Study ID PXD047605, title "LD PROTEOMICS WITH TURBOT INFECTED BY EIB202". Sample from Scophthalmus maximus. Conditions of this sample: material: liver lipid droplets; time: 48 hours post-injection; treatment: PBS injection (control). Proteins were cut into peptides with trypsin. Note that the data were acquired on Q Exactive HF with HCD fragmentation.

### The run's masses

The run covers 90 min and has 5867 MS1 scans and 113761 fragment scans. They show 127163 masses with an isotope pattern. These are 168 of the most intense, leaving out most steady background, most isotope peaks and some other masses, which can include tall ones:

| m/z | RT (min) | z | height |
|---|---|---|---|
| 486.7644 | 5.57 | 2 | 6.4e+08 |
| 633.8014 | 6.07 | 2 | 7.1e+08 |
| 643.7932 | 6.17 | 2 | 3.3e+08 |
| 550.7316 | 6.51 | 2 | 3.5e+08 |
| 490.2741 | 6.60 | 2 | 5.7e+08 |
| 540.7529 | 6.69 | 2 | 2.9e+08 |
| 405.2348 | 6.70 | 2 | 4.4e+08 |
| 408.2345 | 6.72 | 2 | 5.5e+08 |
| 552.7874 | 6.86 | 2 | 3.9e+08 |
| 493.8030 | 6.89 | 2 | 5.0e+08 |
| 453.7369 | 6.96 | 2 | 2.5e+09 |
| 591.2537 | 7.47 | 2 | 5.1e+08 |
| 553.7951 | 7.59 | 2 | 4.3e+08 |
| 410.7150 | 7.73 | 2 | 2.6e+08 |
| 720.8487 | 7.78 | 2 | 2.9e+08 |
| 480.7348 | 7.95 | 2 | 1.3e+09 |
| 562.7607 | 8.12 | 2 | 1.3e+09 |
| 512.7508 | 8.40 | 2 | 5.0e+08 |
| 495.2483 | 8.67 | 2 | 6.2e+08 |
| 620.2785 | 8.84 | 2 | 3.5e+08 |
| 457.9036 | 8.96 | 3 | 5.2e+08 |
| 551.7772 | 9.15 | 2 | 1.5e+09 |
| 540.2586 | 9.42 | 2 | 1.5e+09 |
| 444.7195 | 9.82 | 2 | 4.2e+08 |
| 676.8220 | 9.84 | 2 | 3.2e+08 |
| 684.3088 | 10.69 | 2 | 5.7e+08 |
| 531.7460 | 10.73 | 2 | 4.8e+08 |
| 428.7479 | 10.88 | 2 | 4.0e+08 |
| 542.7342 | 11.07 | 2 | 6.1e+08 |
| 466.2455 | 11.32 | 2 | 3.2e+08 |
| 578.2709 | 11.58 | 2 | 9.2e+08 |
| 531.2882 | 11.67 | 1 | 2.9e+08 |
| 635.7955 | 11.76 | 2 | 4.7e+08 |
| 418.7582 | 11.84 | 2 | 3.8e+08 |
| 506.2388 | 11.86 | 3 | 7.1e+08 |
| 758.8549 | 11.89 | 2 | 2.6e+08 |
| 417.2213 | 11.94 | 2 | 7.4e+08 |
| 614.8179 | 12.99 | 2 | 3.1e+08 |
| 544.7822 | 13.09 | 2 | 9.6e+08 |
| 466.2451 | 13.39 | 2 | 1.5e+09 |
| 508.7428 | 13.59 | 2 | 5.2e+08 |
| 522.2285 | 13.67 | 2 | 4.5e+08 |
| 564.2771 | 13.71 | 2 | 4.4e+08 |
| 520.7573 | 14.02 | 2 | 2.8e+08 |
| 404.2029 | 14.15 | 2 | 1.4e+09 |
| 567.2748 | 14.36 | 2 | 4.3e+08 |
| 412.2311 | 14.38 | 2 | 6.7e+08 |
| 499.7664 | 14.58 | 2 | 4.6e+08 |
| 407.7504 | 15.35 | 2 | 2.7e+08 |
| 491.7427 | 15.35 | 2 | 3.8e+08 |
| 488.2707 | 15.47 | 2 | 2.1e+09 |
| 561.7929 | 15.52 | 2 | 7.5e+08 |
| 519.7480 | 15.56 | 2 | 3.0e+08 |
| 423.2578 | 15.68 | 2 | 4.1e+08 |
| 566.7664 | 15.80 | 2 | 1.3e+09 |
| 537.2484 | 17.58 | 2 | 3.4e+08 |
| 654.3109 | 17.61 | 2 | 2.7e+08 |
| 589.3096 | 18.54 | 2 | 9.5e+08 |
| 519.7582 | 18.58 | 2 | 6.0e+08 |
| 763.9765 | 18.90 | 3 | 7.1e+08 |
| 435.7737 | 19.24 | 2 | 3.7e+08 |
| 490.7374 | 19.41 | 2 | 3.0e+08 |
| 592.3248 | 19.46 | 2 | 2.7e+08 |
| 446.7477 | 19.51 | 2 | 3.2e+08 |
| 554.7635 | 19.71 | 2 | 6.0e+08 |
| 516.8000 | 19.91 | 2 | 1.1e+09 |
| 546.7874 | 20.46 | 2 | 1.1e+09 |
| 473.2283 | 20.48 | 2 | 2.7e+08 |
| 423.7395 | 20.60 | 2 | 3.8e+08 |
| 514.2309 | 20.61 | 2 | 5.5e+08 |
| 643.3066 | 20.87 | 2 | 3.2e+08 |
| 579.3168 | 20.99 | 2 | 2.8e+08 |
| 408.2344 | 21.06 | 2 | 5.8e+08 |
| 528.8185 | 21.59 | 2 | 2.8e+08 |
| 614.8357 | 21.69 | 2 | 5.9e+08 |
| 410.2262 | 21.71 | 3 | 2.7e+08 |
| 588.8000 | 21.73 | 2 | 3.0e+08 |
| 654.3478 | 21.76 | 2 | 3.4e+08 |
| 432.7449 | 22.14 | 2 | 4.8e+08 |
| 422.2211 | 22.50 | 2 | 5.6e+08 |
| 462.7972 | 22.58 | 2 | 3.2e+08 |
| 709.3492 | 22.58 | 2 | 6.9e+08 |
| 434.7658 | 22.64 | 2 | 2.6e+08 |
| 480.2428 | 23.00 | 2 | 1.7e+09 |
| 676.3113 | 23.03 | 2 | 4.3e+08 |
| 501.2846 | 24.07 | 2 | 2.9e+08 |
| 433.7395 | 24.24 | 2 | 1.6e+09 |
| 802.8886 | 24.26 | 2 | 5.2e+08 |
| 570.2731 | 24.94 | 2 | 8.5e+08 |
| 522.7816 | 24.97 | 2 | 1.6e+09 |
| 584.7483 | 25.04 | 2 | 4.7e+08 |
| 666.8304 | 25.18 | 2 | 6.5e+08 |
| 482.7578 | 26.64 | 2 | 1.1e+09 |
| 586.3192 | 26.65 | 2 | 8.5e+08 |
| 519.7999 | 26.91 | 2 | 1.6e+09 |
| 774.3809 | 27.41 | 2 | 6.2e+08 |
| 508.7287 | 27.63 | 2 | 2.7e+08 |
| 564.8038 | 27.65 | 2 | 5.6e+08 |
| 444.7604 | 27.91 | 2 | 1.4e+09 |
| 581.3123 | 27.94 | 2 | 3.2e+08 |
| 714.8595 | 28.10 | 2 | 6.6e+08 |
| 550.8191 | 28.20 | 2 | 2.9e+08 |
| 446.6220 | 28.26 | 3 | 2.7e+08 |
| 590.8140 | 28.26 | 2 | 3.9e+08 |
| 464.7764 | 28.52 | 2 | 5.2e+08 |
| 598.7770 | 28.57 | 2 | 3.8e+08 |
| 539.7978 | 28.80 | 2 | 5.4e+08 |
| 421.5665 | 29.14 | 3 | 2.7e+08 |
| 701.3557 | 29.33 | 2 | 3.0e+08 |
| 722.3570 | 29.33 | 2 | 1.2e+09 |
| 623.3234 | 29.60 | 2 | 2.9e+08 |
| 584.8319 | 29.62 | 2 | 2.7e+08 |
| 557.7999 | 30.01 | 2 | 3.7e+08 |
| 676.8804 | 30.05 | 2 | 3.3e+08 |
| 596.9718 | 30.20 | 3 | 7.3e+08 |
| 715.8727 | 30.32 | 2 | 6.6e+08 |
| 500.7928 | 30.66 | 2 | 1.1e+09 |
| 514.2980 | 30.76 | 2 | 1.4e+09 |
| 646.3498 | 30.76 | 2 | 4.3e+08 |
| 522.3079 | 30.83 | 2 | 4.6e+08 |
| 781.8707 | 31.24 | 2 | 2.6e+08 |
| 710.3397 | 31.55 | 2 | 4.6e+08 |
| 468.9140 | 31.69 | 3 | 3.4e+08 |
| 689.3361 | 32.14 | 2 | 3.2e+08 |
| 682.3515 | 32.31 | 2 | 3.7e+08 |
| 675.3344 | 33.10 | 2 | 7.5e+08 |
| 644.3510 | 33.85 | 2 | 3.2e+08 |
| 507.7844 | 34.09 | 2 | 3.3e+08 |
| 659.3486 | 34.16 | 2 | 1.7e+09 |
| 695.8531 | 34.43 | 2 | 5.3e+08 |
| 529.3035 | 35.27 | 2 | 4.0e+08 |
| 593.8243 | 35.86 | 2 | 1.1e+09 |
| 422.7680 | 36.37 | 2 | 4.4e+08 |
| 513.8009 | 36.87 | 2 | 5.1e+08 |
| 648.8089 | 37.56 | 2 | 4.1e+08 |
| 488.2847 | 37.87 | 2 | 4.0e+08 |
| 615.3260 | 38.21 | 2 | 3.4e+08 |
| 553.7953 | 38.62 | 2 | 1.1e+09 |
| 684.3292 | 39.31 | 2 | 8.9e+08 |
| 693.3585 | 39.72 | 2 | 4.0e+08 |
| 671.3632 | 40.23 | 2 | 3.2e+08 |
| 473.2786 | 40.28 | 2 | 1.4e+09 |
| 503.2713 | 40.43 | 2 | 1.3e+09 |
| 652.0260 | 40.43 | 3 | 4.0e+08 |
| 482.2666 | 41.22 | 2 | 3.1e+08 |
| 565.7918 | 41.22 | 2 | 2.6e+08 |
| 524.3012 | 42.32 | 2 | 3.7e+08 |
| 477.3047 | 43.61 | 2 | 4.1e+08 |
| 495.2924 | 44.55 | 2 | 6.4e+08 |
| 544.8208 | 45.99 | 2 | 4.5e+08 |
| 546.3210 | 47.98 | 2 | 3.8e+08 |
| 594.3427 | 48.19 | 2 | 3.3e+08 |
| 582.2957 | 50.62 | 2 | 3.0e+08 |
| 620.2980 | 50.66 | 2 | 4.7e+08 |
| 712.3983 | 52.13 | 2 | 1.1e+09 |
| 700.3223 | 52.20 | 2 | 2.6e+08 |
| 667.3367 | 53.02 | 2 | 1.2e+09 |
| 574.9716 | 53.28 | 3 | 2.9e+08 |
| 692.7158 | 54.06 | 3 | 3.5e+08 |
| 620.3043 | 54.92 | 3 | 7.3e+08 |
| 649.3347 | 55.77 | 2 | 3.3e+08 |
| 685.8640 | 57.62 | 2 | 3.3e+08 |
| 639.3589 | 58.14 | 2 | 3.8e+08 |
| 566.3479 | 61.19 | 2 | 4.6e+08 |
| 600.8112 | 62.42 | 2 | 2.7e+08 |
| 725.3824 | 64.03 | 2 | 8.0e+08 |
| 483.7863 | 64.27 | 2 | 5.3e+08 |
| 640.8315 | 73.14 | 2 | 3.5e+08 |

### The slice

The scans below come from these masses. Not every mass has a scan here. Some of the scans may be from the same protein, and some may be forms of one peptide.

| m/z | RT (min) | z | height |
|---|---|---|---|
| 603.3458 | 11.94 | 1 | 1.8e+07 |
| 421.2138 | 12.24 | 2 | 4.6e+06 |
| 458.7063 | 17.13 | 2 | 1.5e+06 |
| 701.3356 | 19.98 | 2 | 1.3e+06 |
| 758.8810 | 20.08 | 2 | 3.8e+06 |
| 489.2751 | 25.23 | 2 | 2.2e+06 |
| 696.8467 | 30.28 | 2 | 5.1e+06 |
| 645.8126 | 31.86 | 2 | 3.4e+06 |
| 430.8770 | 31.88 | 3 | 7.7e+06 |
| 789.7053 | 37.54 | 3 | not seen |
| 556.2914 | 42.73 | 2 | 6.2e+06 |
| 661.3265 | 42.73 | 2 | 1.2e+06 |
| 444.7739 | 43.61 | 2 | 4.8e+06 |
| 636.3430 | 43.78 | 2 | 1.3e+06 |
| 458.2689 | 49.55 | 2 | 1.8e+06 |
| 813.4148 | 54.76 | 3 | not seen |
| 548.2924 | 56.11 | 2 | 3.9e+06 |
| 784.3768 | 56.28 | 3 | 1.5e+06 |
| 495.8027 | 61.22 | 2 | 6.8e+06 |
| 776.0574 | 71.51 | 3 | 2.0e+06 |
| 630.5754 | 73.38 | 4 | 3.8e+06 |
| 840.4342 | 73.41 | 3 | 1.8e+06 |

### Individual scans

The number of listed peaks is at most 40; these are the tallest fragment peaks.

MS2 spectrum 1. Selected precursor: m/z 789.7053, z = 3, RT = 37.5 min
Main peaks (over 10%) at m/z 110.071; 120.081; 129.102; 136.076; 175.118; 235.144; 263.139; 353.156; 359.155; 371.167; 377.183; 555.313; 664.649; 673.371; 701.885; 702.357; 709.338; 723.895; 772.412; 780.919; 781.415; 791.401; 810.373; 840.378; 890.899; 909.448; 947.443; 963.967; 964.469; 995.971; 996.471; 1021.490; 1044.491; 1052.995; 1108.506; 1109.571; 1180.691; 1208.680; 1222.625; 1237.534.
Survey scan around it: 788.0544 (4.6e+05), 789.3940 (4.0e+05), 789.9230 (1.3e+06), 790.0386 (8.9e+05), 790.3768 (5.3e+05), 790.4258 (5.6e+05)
Rank 1: YVNPLTEEAIEEM(ox)EKDGVER
Conf.: 0.90
Source protein: Ferrochelatase (FECH, A0A8D3ALW2)
Fragment ions: 175.12 y1; 1108.51 y9; 1237.53 y10; 840.38 y14(2+); 890.90 y15(2+); 947.44 y16(2+); 995.97 y17(2+); 1053.00 y18(2+); 263.14 b2; 377.18 b3; 963.97 y17-CH4SO(2+); 1044.49 y18-NH3(2+); 235.14 a2; 136.08 imm. Y; 964.47 y17-CH4SO(2+) isotope; 996.47 y17(2+) isotope

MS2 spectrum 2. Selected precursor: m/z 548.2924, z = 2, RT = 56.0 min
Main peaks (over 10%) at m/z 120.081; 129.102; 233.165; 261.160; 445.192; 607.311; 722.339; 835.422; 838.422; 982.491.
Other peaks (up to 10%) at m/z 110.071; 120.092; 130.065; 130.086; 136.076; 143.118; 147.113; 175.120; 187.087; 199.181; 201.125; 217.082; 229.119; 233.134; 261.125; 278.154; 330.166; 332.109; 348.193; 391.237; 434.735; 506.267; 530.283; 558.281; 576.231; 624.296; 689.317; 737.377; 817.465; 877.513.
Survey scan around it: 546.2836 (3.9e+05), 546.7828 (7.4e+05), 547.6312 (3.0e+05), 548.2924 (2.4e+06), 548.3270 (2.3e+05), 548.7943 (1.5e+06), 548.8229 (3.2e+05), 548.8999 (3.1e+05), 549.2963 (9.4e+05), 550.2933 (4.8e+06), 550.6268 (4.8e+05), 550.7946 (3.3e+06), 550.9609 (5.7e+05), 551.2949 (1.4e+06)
Rank 1: LFLDTDLMK
Conf.: 0.99
Source protein: Ferrochelatase (FECH, A0A8D3ALW2)
Fragment ions: 147.11 y1; 278.15 y2; 391.24 y3; 506.27 y4; 607.31 y5; 722.34 y6; 835.42 y7; 982.49 y8; 261.16 b2; 129.10 y1-H2O; 130.09 y1-NH3; 261.13 y2-NH3; 233.17 a2; 201.13 internal-LD-CO; 217.08 internal-DT; 229.12 internal-LD; 330.17 internal-LDT; 332.11 internal-DTD; 445.19 internal-LDTD; 120.08 imm. F

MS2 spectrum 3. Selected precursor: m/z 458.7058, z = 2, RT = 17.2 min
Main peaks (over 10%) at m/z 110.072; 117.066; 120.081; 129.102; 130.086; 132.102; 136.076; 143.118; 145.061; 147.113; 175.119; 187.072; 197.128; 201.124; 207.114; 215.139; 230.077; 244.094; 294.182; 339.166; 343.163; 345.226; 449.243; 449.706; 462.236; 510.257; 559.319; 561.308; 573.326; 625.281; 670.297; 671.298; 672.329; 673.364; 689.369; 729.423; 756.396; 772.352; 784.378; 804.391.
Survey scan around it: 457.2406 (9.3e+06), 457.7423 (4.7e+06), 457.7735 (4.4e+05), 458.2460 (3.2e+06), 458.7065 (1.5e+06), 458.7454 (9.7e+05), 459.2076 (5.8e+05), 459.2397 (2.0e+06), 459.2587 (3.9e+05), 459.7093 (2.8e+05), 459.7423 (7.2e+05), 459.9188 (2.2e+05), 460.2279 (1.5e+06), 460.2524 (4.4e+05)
Rank 1: GSFDSEFK
Conf.: 0.99
Source protein: Cytoplasmic dynein 1 heavy chain 1 (A0A8D3E8F3)
Fragment ions: 147.11 y1; 294.18 y2; 510.26 y4; 625.28 y5; 772.35 y6; 145.06 b2; 129.10 y1-H2O; 130.09 y1-NH3; 117.07 a2; 449.71 prec-H2O(2+); 120.08 imm. F

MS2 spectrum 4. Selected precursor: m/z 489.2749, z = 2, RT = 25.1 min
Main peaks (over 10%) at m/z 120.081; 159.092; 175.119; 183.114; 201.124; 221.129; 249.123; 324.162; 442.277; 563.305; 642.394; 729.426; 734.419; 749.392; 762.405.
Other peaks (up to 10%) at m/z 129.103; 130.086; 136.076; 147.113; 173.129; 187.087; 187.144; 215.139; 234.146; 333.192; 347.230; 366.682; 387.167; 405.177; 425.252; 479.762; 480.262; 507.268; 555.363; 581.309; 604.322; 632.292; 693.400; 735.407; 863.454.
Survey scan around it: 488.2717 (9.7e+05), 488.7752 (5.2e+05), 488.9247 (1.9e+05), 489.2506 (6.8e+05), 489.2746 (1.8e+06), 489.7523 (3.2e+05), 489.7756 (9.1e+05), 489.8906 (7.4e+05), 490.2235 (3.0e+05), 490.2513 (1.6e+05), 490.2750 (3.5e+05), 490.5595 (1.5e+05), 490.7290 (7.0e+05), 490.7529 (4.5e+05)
Rank 1: TFSSIPVAR
Conf.: 0.99
Source protein: Cytoplasmic dynein 1 heavy chain 1 (A0A8D3E8F3)
Fragment ions: 175.12 y1; 442.28 y4; 555.36 y5; 642.39 y6; 729.43 y7; 249.12 b2; 425.25 y4-NH3; 405.18 b4-H2O; 221.13 a2; 173.13 internal-SI-CO; 183.11 internal-SI-H2O; 201.12 internal-SI; 120.08 imm. F

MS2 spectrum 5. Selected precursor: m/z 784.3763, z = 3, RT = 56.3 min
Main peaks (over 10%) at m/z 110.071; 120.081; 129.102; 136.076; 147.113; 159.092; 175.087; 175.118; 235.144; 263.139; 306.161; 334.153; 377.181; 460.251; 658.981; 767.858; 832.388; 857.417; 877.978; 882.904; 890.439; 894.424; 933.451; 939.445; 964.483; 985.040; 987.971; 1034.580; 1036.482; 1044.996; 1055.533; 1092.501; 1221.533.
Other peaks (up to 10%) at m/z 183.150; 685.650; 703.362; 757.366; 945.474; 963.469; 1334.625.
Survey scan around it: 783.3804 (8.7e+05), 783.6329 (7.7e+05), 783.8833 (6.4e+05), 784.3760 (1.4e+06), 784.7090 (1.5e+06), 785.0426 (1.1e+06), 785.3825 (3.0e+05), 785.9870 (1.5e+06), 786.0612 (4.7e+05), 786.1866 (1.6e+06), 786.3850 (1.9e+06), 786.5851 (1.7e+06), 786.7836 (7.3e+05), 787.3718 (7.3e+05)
Against scan 1, this peptide measures about 15.99 Da lighter. The peaks in common include that scan's b2, b3 and y1. Shifted by that mass, divided by the ion's charge: that scan's y9 to 1092.50, y10 to 1221.53, y14(2+) to 832.39, y15(2+) to 882.90, y16(2+) to 939.45.
Rank 1: YVNPLTEEAIEEMEKDGVER
Conf.: 0.99
Source protein: Ferrochelatase (FECH, A0A8D3ALW2)
Fragment ions: 175.12 y1; 460.25 y4; 963.47 y8; 1092.50 y9; 1221.53 y10; 1334.63 y11; 767.86 y13(2+); 832.39 y14(2+); 882.90 y15(2+); 939.45 y16(2+); 987.97 y17(2+); 658.98 y17(3+); 1045.00 y18(2+); 263.14 b2; 377.18 b3; 1036.48 y18-NH3(2+); 235.14 a2; 136.08 imm. Y

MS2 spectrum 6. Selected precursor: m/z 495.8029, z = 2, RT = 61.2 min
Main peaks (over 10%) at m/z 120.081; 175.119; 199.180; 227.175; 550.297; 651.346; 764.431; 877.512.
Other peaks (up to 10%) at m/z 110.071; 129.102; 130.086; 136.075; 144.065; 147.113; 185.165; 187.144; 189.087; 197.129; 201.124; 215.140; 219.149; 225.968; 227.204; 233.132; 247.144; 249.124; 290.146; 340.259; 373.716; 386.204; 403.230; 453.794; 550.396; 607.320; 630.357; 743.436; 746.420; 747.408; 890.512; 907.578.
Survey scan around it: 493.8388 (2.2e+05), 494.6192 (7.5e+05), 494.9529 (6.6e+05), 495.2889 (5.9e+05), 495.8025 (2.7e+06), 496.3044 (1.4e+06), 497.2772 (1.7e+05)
Rank 1: LLITFLDR
Conf.: 0.99
Source protein: Cytoplasmic dynein 1 heavy chain 1 (A0A8D3E8F3)
Fragment ions: 175.12 y1; 290.15 y2; 403.23 y3; 550.30 y4; 651.35 y5; 764.43 y6; 877.51 y7; 227.18 b2; 340.26 b3; 386.20 y3-NH3; 746.42 y6-H2O; 747.41 y6-NH3; 373.72 y6-H2O(2+); 199.18 a2; 187.14 internal-IT-CO; 197.13 internal-IT-H2O; 215.14 internal-IT; 249.12 internal-TF; 120.08 imm. F

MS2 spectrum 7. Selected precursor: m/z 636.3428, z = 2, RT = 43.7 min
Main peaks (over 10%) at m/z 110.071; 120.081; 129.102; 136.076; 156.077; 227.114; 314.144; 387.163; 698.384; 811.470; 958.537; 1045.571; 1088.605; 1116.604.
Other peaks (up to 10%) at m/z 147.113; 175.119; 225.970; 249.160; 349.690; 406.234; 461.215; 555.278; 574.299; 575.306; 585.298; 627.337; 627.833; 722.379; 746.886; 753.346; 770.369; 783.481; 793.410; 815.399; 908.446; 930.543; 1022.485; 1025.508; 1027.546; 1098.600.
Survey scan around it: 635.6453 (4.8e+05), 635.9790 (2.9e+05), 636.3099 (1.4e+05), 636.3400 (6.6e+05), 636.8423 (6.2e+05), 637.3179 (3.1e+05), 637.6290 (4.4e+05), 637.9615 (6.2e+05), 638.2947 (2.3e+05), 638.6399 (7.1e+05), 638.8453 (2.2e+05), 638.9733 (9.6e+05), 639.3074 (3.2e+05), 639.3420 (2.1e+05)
Rank 1: RDDVVILFSAH
Conf.: 0.99
Source protein: Ferrochelatase (FECH, A0A8D3ALW2)
Fragment ions: 156.08 y1; 227.11 y2; 314.14 y3; 461.22 y4; 574.30 y5; 387.16 b3; 585.30 b5; 698.38 b6; 811.47 b7; 406.23 b7(2+); 958.54 b8; 1045.57 b9; 1116.60 b10; 1027.55 b9-H2O; 1098.60 b10-H2O; 930.54 a8; 1088.61 a10; 627.34 prec-H2O(2+); 627.83 prec-NH3(2+); 110.07 imm. H; 120.08 imm. F

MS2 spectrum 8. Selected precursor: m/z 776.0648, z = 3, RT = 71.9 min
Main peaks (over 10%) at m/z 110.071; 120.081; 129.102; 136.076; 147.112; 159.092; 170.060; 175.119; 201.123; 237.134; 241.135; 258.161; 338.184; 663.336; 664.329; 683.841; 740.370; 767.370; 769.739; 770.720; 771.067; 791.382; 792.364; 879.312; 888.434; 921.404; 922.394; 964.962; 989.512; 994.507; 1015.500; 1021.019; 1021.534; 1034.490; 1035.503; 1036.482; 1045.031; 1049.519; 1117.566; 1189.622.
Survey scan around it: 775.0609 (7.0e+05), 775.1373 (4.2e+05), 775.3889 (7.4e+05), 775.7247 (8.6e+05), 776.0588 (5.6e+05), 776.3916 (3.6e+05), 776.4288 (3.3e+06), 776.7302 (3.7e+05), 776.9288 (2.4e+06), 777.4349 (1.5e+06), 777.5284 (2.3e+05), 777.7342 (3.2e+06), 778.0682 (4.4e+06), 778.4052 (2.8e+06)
Rank 1: WVM(ox)LENVHLAPGWLM(ox)QLEK
Conf.: 0.90
Source protein: Cytoplasmic dynein 1 heavy chain 1 (A0A8D3E8F3)
Fragment ions: 147.11 y1; 664.33 y5; 1117.57 y9; 1021.02 y17(2+); 888.43 b7; 129.10 y1-H2O; 258.16 a2; 110.07 imm. H; 159.09 imm. W

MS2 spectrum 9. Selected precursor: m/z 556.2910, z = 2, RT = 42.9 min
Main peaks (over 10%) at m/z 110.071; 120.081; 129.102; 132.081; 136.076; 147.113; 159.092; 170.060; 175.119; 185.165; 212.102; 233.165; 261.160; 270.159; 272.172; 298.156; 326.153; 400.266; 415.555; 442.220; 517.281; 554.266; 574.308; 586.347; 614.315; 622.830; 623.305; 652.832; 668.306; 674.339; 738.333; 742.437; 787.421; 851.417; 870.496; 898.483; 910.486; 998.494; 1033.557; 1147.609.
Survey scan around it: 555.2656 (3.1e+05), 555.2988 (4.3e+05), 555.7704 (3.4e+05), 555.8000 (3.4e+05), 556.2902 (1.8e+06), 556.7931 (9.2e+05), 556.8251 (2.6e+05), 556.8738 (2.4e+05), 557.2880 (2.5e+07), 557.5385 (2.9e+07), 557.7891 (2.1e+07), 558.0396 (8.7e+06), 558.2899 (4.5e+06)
Compared with scan 2, this peptide measures about 16.00 Da heavier. The peaks in common include scan 2's b2 and y1. Shifted by that mass: scan 2's y5 to 623.31, y6 to 738.33, y7 to 851.42, y8 to 998.49.
Rank 1: LFLDTDLM(ox)K
Conf.: 0.99
Source protein: Ferrochelatase (FECH, A0A8D3ALW2)
Fragment ions: 147.11 y1; 623.31 y5; 738.33 y6; 851.42 y7; 998.49 y8; 261.16 b2; 129.10 y1-H2O; 674.34 y6-CH4SO; 787.42 y7-CH4SO; 233.17 a2; 120.08 imm. F
Probable second peptide in the scan: WKPPMIDNPNYQGVWKPR/4 at m/z 557.29, with 175.12 y1; 272.17 y2; 400.27 y3; 586.35 y4; 742.44 y6; 870.50 y7; 1033.56 y8

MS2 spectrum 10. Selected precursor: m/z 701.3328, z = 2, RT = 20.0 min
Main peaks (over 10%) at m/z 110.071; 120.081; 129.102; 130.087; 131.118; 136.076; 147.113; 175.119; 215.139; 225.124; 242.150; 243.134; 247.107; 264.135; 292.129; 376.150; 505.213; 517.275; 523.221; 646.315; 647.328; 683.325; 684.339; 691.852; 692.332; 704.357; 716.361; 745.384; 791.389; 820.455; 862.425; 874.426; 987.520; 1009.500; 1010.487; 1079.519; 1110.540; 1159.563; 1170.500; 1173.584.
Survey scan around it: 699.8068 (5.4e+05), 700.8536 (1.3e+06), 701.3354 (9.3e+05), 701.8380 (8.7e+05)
Rank 1: QYTFASGSADNIK
Conf.: 0.99
Source protein: Pleiotropic regulator 1 (plrg1, A0A8D3BTC5)
Fragment ions: 147.11 y1; 647.33 y6; 704.36 y7; 791.39 y8; 862.43 y9; 1009.50 y10; 1110.54 y11; 292.13 b2; 129.10 y1-H2O; 130.09 y1-NH3; 376.15 b3-NH3; 523.22 b4-NH3; 264.14 a2; 692.33 prec-H2O(2+); 120.08 imm. F; 136.08 imm. Y
Probable second peptide in the scan: LQGDIEVEGPSTR/2 at m/z 700.85, with 175.12 y1; 242.15 b2; 517.28 y5; 646.32 y6; 745.38 y7; 874.43 y8; 1159.56 y11

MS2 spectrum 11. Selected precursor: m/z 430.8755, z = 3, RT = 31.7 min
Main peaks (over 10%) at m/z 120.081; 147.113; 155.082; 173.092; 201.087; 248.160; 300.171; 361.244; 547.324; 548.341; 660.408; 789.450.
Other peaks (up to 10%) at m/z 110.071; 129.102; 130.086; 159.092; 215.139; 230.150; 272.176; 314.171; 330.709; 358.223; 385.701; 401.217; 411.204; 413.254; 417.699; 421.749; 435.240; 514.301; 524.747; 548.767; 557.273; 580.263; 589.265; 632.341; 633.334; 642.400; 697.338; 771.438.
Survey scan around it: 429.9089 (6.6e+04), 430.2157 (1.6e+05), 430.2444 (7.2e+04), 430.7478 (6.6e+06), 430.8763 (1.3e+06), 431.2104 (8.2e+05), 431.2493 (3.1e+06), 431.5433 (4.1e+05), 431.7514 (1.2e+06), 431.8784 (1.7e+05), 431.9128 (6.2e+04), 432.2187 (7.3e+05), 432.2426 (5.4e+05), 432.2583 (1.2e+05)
Rank 1: LEDVHDFLM(ox)R
Conf.: 0.90
Source protein: Ferrochelatase (FECH, A0A8D3ALW2)
Fragment ions: 435.24 y3; 697.34 y5; 417.70 y6(2+); 524.75 y8(2+); 589.27 y9(2+); 633.33 y5-CH4SO; 385.70 y6-CH4SO(2+); 557.27 y9-CH4SO(2+); 580.26 y9-H2O(2+); 215.14 a2; 110.07 imm. H; 120.08 imm. F
Probable second peptide in the scan: AELWLTK/2 at m/z 430.75, with 147.11 y1; 201.09 b2; 248.16 y2; 314.17 b3; 361.24 y3; 547.32 y4; 660.41 y5; 789.45 y6

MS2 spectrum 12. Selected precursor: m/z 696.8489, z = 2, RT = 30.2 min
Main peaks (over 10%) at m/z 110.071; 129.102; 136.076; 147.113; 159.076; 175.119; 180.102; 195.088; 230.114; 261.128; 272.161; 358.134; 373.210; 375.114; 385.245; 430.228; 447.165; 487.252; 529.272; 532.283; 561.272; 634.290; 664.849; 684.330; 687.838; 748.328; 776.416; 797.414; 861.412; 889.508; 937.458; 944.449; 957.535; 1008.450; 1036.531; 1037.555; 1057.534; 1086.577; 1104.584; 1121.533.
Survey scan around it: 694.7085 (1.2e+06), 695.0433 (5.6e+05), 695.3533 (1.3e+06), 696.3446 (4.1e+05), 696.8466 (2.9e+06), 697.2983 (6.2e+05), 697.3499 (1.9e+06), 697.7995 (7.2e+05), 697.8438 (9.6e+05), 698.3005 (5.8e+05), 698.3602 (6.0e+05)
Rank 1: TGILM(ox)LNM(ox)GGPEK
Conf.: 0.99
Source protein: Ferrochelatase (FECH, A0A8D3ALW2)
Fragment ions: 147.11 y1; 373.21 y3; 430.23 y4; 487.25 y5; 634.29 y6; 748.33 y7; 861.41 y8; 1008.45 y9; 1121.53 y10; 561.27 y10(2+); 159.08 b2; 272.16 b3; 385.25 b4; 532.28 b5; 129.10 y1-H2O; 684.33 y7-CH4SO; 797.41 y8-CH4SO; 944.45 y9-CH4SO; 1057.53 y10-CH4SO; 529.27 y10-CH4SO(2+); 664.85 prec-CH4SO(2+); 687.84 prec-H2O(2+); 261.13 internal-LM(ox)

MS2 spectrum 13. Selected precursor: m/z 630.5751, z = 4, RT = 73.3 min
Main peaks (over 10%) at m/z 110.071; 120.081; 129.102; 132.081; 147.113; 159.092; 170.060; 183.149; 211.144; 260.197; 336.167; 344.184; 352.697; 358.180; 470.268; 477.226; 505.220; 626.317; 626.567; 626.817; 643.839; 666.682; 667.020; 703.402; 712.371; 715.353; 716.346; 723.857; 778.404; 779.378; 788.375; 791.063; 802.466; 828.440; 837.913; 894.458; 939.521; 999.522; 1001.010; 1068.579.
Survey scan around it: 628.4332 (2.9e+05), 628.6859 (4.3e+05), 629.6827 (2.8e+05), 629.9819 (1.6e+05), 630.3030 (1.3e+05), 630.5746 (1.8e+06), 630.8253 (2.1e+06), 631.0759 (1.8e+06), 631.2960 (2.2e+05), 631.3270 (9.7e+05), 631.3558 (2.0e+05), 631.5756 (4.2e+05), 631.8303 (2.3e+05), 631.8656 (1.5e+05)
Rank 1: WPTHPLLVEC(cam)FAEHVSNELLK
Conf.: 0.99
Source protein: Ferrochelatase (FECH, A0A8D3ALW2)
Fragment ions: 147.11 y1; 260.20 y2; 703.40 y6; 802.47 y7; 939.52 y8; 470.27 y8(2+); 1068.58 y9; 643.84 y11(2+); 723.86 y12(2+); 788.38 y13(2+); 837.91 y14(2+); 894.46 y15(2+); 999.52 y17(2+); 666.68 y17(3+); 712.37 y18(3+); 778.40 y20(3+); 716.35 b18(3+); 129.10 y1-H2O; 715.35 y12-NH3(2+); 779.38 y13-H2O(2+); 626.32 prec-NH3(4+); 183.15 internal-PL-CO; 211.14 internal-PL; 336.17 internal-PTH; 110.07 imm. H; 120.08 imm. F; 159.09 imm. W; 626.57 prec-NH3(4+) isotope; 626.82 prec-NH3(4+) 2nd isotope; 667.02 y17(3+) isotope

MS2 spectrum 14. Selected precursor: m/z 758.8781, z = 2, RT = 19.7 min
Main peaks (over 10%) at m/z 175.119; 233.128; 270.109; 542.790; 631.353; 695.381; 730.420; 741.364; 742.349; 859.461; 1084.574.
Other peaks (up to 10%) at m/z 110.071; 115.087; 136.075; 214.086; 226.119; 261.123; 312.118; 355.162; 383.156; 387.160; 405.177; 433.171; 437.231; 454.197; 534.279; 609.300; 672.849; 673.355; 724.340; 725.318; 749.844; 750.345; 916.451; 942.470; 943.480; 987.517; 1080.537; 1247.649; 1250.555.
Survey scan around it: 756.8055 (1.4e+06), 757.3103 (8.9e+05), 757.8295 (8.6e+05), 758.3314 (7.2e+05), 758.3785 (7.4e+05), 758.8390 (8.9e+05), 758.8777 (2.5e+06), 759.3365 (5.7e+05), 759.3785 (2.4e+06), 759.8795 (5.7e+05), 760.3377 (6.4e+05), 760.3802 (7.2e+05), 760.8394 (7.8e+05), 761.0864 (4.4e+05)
Rank 1: GDPYPQEVGATVQR
Conf.: 0.90
Source protein: Ferrochelatase (FECH, A0A8D3ALW2)
Fragment ions: 175.12 y1; 631.35 y6; 730.42 y7; 859.46 y8; 987.52 y9; 1084.57 y10; 542.79 y10(2+); 672.85 y12(2+); 270.11 b3; 433.17 b4; 534.28 y10-NH3(2+); 405.18 a4; 226.12 internal-PQ; 233.13 internal-PY-CO; 261.12 internal-PY; 355.16 internal-PQE; 136.08 imm. Y; 673.36 y12(2+) isotope

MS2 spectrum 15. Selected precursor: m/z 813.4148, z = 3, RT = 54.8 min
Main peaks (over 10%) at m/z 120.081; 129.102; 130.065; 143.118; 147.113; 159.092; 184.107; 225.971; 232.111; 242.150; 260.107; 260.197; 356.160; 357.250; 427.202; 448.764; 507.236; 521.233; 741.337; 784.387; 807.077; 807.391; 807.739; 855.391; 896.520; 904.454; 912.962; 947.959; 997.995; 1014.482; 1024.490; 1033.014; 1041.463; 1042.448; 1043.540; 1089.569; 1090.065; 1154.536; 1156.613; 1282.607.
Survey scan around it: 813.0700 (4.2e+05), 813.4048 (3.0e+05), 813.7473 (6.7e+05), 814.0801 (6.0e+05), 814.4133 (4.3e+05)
Rank 1: TLHGTAC(cam)NWLQLM(ox)PQTVNPLK
Conf.: 0.99
Source protein: Cytoplasmic dynein 1 heavy chain 1 (A0A8D3E8F3)
Fragment ions: 147.11 y1; 260.20 y2; 357.25 y3; 896.52 y8; 448.76 y8(2+); 741.34 b7; 1041.46 b9; 521.23 b9(2+); 1154.54 b10; 1282.61 b11; 129.10 y1-H2O; 807.74 prec-NH3(3+); 242.15 internal-LQ; 159.09 imm. W

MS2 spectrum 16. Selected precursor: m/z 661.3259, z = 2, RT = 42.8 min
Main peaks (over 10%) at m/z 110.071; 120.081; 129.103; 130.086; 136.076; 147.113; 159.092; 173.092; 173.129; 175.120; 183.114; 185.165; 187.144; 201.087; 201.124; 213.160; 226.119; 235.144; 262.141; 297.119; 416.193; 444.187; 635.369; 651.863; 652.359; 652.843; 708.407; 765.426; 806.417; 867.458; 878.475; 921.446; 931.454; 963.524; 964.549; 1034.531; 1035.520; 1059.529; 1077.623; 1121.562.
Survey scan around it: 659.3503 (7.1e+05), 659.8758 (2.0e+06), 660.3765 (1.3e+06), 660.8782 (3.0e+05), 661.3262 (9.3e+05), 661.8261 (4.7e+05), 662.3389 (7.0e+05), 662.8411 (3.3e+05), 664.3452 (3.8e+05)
Rank 1: AESLN(deam)GNPLFMK
Conf.: 0.99
Source protein: Ferrochelatase (FECH, A0A8D3ALW2)
Fragment ions: 147.11 y1; 806.42 y7; 921.45 y8; 1034.53 y9; 1121.56 y10; 201.09 b2; 129.10 y1-H2O; 130.09 y1-NH3; 173.09 a2; 120.08 imm. F

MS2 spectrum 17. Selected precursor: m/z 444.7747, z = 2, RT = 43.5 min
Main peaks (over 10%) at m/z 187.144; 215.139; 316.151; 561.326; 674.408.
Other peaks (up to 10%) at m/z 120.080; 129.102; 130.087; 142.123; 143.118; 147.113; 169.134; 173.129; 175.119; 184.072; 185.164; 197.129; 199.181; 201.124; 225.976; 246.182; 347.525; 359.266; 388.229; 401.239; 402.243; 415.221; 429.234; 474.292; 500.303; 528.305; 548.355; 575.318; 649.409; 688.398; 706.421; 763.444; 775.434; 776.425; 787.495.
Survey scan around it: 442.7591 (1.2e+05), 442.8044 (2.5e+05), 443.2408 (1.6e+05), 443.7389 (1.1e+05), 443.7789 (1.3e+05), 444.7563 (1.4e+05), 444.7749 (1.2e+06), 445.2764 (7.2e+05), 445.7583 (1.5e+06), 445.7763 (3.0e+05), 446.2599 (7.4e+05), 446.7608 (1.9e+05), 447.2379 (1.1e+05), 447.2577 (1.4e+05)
Rank 1: TLISDLVK
Conf.: 0.99
Source protein: Cytoplasmic dynein 1 heavy chain 1 (A0A8D3E8F3)
Fragment ions: 147.11 y1; 246.18 y2; 359.27 y3; 474.29 y4; 561.33 y5; 674.41 y6; 787.50 y7; 215.14 b2; 129.10 y1-H2O; 130.09 y1-NH3; 197.13 b2-H2O; 187.14 a2; 173.13 internal-IS-CO; 201.12 internal-IS; 316.15 internal-ISD; 415.22 internal-SDLV; 429.23 internal-LISD

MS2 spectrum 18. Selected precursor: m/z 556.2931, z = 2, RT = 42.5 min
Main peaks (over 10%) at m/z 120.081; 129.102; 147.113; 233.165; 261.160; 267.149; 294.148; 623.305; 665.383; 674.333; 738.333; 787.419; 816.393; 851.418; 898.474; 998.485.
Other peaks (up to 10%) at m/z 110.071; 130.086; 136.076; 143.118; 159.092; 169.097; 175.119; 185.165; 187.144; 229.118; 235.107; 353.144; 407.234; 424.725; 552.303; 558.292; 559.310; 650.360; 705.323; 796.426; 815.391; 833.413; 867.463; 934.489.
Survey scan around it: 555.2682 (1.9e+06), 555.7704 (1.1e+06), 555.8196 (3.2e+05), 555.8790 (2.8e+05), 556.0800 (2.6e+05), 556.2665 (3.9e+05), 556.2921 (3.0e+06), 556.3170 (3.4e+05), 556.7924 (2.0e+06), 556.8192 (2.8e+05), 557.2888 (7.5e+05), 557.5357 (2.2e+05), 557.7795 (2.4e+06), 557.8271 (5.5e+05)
Same precursor as scan 9 and at about the same time. The peaks in common include that scan's b2, y1, y5, y6, y7 and y8.
Rank 1: LFLDTDLM(ox)K
Conf.: 0.90
Source protein: Ferrochelatase (FECH, A0A8D3ALW2)
Fragment ions: 147.11 y1; 294.15 y2; 407.23 y3; 623.31 y5; 738.33 y6; 851.42 y7; 998.49 y8; 261.16 b2; 129.10 y1-H2O; 130.09 y1-NH3; 559.31 y5-CH4SO; 674.33 y6-CH4SO; 787.42 y7-CH4SO; 833.41 y7-H2O; 934.49 y8-CH4SO; 233.17 a2; 229.12 internal-LD; 120.08 imm. F

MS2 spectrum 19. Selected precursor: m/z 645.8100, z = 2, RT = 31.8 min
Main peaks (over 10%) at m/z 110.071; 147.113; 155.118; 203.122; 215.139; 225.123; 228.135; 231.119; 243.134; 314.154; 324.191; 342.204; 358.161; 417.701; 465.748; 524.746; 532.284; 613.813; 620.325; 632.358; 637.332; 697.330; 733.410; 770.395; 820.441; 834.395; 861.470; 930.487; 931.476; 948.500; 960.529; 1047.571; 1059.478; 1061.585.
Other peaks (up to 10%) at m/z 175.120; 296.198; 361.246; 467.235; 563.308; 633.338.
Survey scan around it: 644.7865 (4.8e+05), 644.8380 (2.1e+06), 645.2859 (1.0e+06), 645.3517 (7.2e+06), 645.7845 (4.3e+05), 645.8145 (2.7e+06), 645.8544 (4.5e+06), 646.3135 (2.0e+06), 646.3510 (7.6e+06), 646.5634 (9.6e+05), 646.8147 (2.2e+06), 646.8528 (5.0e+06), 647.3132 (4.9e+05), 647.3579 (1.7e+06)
The same neutral mass as scan 11, at another charge and at about the same time. Recurring here: scan 11's y5, y6(2+) and y8(2+).
Rank 1: LEDVHDFLM(ox)R
Conf.: 0.99
Source protein: Ferrochelatase (FECH, A0A8D3ALW2)
Fragment ions: 175.12 y1; 697.33 y5; 834.40 y6; 417.70 y6(2+); 467.24 y7(2+); 524.75 y8(2+); 243.13 b2; 358.16 b3; 633.34 y5-CH4SO; 770.40 y6-CH4SO; 225.12 b2-H2O; 215.14 a2; 613.81 prec-CH4SO(2+); 110.07 imm. H
Probable second peptide in the scan: VMTVTQTLVDGK/2 at m/z 646.35, with 147.11 y1; 532.28 b5; 632.36 y6; 861.47 y8; 1061.59 y10

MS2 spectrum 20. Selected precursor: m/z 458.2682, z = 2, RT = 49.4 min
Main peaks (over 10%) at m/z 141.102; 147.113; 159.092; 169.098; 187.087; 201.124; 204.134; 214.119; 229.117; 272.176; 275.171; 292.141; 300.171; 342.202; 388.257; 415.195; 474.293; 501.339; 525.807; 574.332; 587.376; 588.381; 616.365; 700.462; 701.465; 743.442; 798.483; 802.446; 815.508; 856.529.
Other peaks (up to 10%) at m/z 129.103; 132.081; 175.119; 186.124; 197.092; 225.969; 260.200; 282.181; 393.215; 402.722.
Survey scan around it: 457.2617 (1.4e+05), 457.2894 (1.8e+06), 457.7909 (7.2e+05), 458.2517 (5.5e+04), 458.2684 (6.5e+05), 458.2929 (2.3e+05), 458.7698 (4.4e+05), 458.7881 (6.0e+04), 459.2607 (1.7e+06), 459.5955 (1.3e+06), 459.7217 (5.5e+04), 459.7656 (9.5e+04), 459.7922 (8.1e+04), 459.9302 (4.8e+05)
Rank 1: LWDLIAGK
Conf.: 0.99
Source protein: Pleiotropic regulator 1 (plrg1, A0A8D3BTC5)
Fragment ions: 147.11 y1; 204.13 y2; 275.17 y3; 388.26 y4; 501.34 y5; 616.37 y6; 802.45 y7; 300.17 b2; 415.20 b3; 129.10 y1-H2O; 186.12 y2-H2O; 393.22 y7-NH3(2+); 272.18 a2; 201.12 internal-DL-CO; 229.12 internal-DL; 342.20 internal-DLI; 159.09 imm. W

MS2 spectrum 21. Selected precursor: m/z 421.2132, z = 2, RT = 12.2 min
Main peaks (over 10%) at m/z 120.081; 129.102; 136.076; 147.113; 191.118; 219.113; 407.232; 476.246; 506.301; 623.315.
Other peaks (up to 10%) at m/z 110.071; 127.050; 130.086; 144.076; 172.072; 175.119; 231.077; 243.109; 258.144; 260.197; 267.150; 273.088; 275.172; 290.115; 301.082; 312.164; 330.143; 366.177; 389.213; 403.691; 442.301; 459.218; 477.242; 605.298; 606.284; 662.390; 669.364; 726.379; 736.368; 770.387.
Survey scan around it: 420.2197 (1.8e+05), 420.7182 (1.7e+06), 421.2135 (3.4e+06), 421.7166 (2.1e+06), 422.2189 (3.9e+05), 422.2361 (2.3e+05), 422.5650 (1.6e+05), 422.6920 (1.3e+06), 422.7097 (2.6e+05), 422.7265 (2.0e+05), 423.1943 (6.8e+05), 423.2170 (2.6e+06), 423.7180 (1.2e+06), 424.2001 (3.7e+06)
Rank 1: AFFSNQK
Conf.: 0.99
Source protein: Ferrochelatase (FECH, A0A8D3ALW2)
Fragment ions: 147.11 y1; 275.17 y2; 389.21 y3; 476.25 y4; 623.32 y5; 312.16 y5(2+); 770.39 y6; 219.11 b2; 366.18 b3; 129.10 y1-H2O; 130.09 y1-NH3; 258.14 y2-NH3; 459.22 y4-NH3; 605.30 y5-H2O; 606.28 y5-NH3; 191.12 a2; 243.11 internal-NQ; 330.14 internal-SNQ; 120.08 imm. F

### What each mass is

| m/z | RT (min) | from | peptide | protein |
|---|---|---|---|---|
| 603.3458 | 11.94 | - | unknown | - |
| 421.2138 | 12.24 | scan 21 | AFFSNQK | FECH |
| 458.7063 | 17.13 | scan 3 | GSFDSEFK | Cytoplasmic dynein 1 heavy chain 1 (A0A8D3E8F3) |
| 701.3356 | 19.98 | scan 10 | QYTFASGSADNIK | plrg1 |
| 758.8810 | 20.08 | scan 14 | GDPYPQEVGATVQR | FECH |
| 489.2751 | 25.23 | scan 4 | TFSSIPVAR | Cytoplasmic dynein 1 heavy chain 1 (A0A8D3E8F3) |
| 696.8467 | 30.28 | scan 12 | TGILM(ox)LNM(ox)GGPEK | FECH |
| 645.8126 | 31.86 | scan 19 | LEDVHDFLM(ox)R | FECH |
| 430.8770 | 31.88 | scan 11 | LEDVHDFLM(ox)R | FECH |
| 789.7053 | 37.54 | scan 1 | YVNPLTEEAIEEM(ox)EKDGVER | FECH |
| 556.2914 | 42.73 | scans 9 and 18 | LFLDTDLM(ox)K | FECH |
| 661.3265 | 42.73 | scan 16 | AESLN(deam)GNPLFMK | FECH |
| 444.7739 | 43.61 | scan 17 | TLISDLVK | Cytoplasmic dynein 1 heavy chain 1 (A0A8D3E8F3) |
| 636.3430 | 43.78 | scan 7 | RDDVVILFSAH | FECH |
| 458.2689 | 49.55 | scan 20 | LWDLIAGK | plrg1 |
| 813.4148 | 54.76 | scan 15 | TLHGTAC(cam)NWLQLM(ox)PQTVNPLK | Cytoplasmic dynein 1 heavy chain 1 (A0A8D3E8F3) |
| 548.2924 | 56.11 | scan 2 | LFLDTDLMK | FECH |
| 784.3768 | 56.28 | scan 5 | YVNPLTEEAIEEMEKDGVER | FECH |
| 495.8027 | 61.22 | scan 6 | LLITFLDR | Cytoplasmic dynein 1 heavy chain 1 (A0A8D3E8F3) |
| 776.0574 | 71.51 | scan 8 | WVM(ox)LENVHLAPGWLM(ox)QLEK | Cytoplasmic dynein 1 heavy chain 1 (A0A8D3E8F3) |
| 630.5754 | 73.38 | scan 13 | WPTHPLLVEC(cam)FAEHVSNELLK | FECH |
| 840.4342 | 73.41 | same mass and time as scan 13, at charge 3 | WPTHPLLVEC(cam)FAEHVSNELLK | FECH |

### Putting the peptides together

- Scans 1, 2, 5, 7, 9, 11, 12, 13, 14, 16, 18, 19 and 21: 9 peptides of Ferrochelatase (FECH, A0A8D3ALW2). These scans cover residues 48-79, 144-163, 206-226, 232-242, 252-265, 347-358 and 395-401 of its 403 residues.
- Scans 3, 4, 6, 8, 15 and 17: 6 peptides of Cytoplasmic dynein 1 heavy chain 1 (A0A8D3E8F3). These scans cover residues 4074-4092, 4141-4149, 4245-4252, 4257-4264, 4359-4379 and 4430-4437 of its 4625 residues.
- Scans 10 and 20: 2 peptides of Pleiotropic regulator 1 (plrg1, A0A8D3BTC5). These scans cover residues 354-361 and 382-394 of its 681 residues.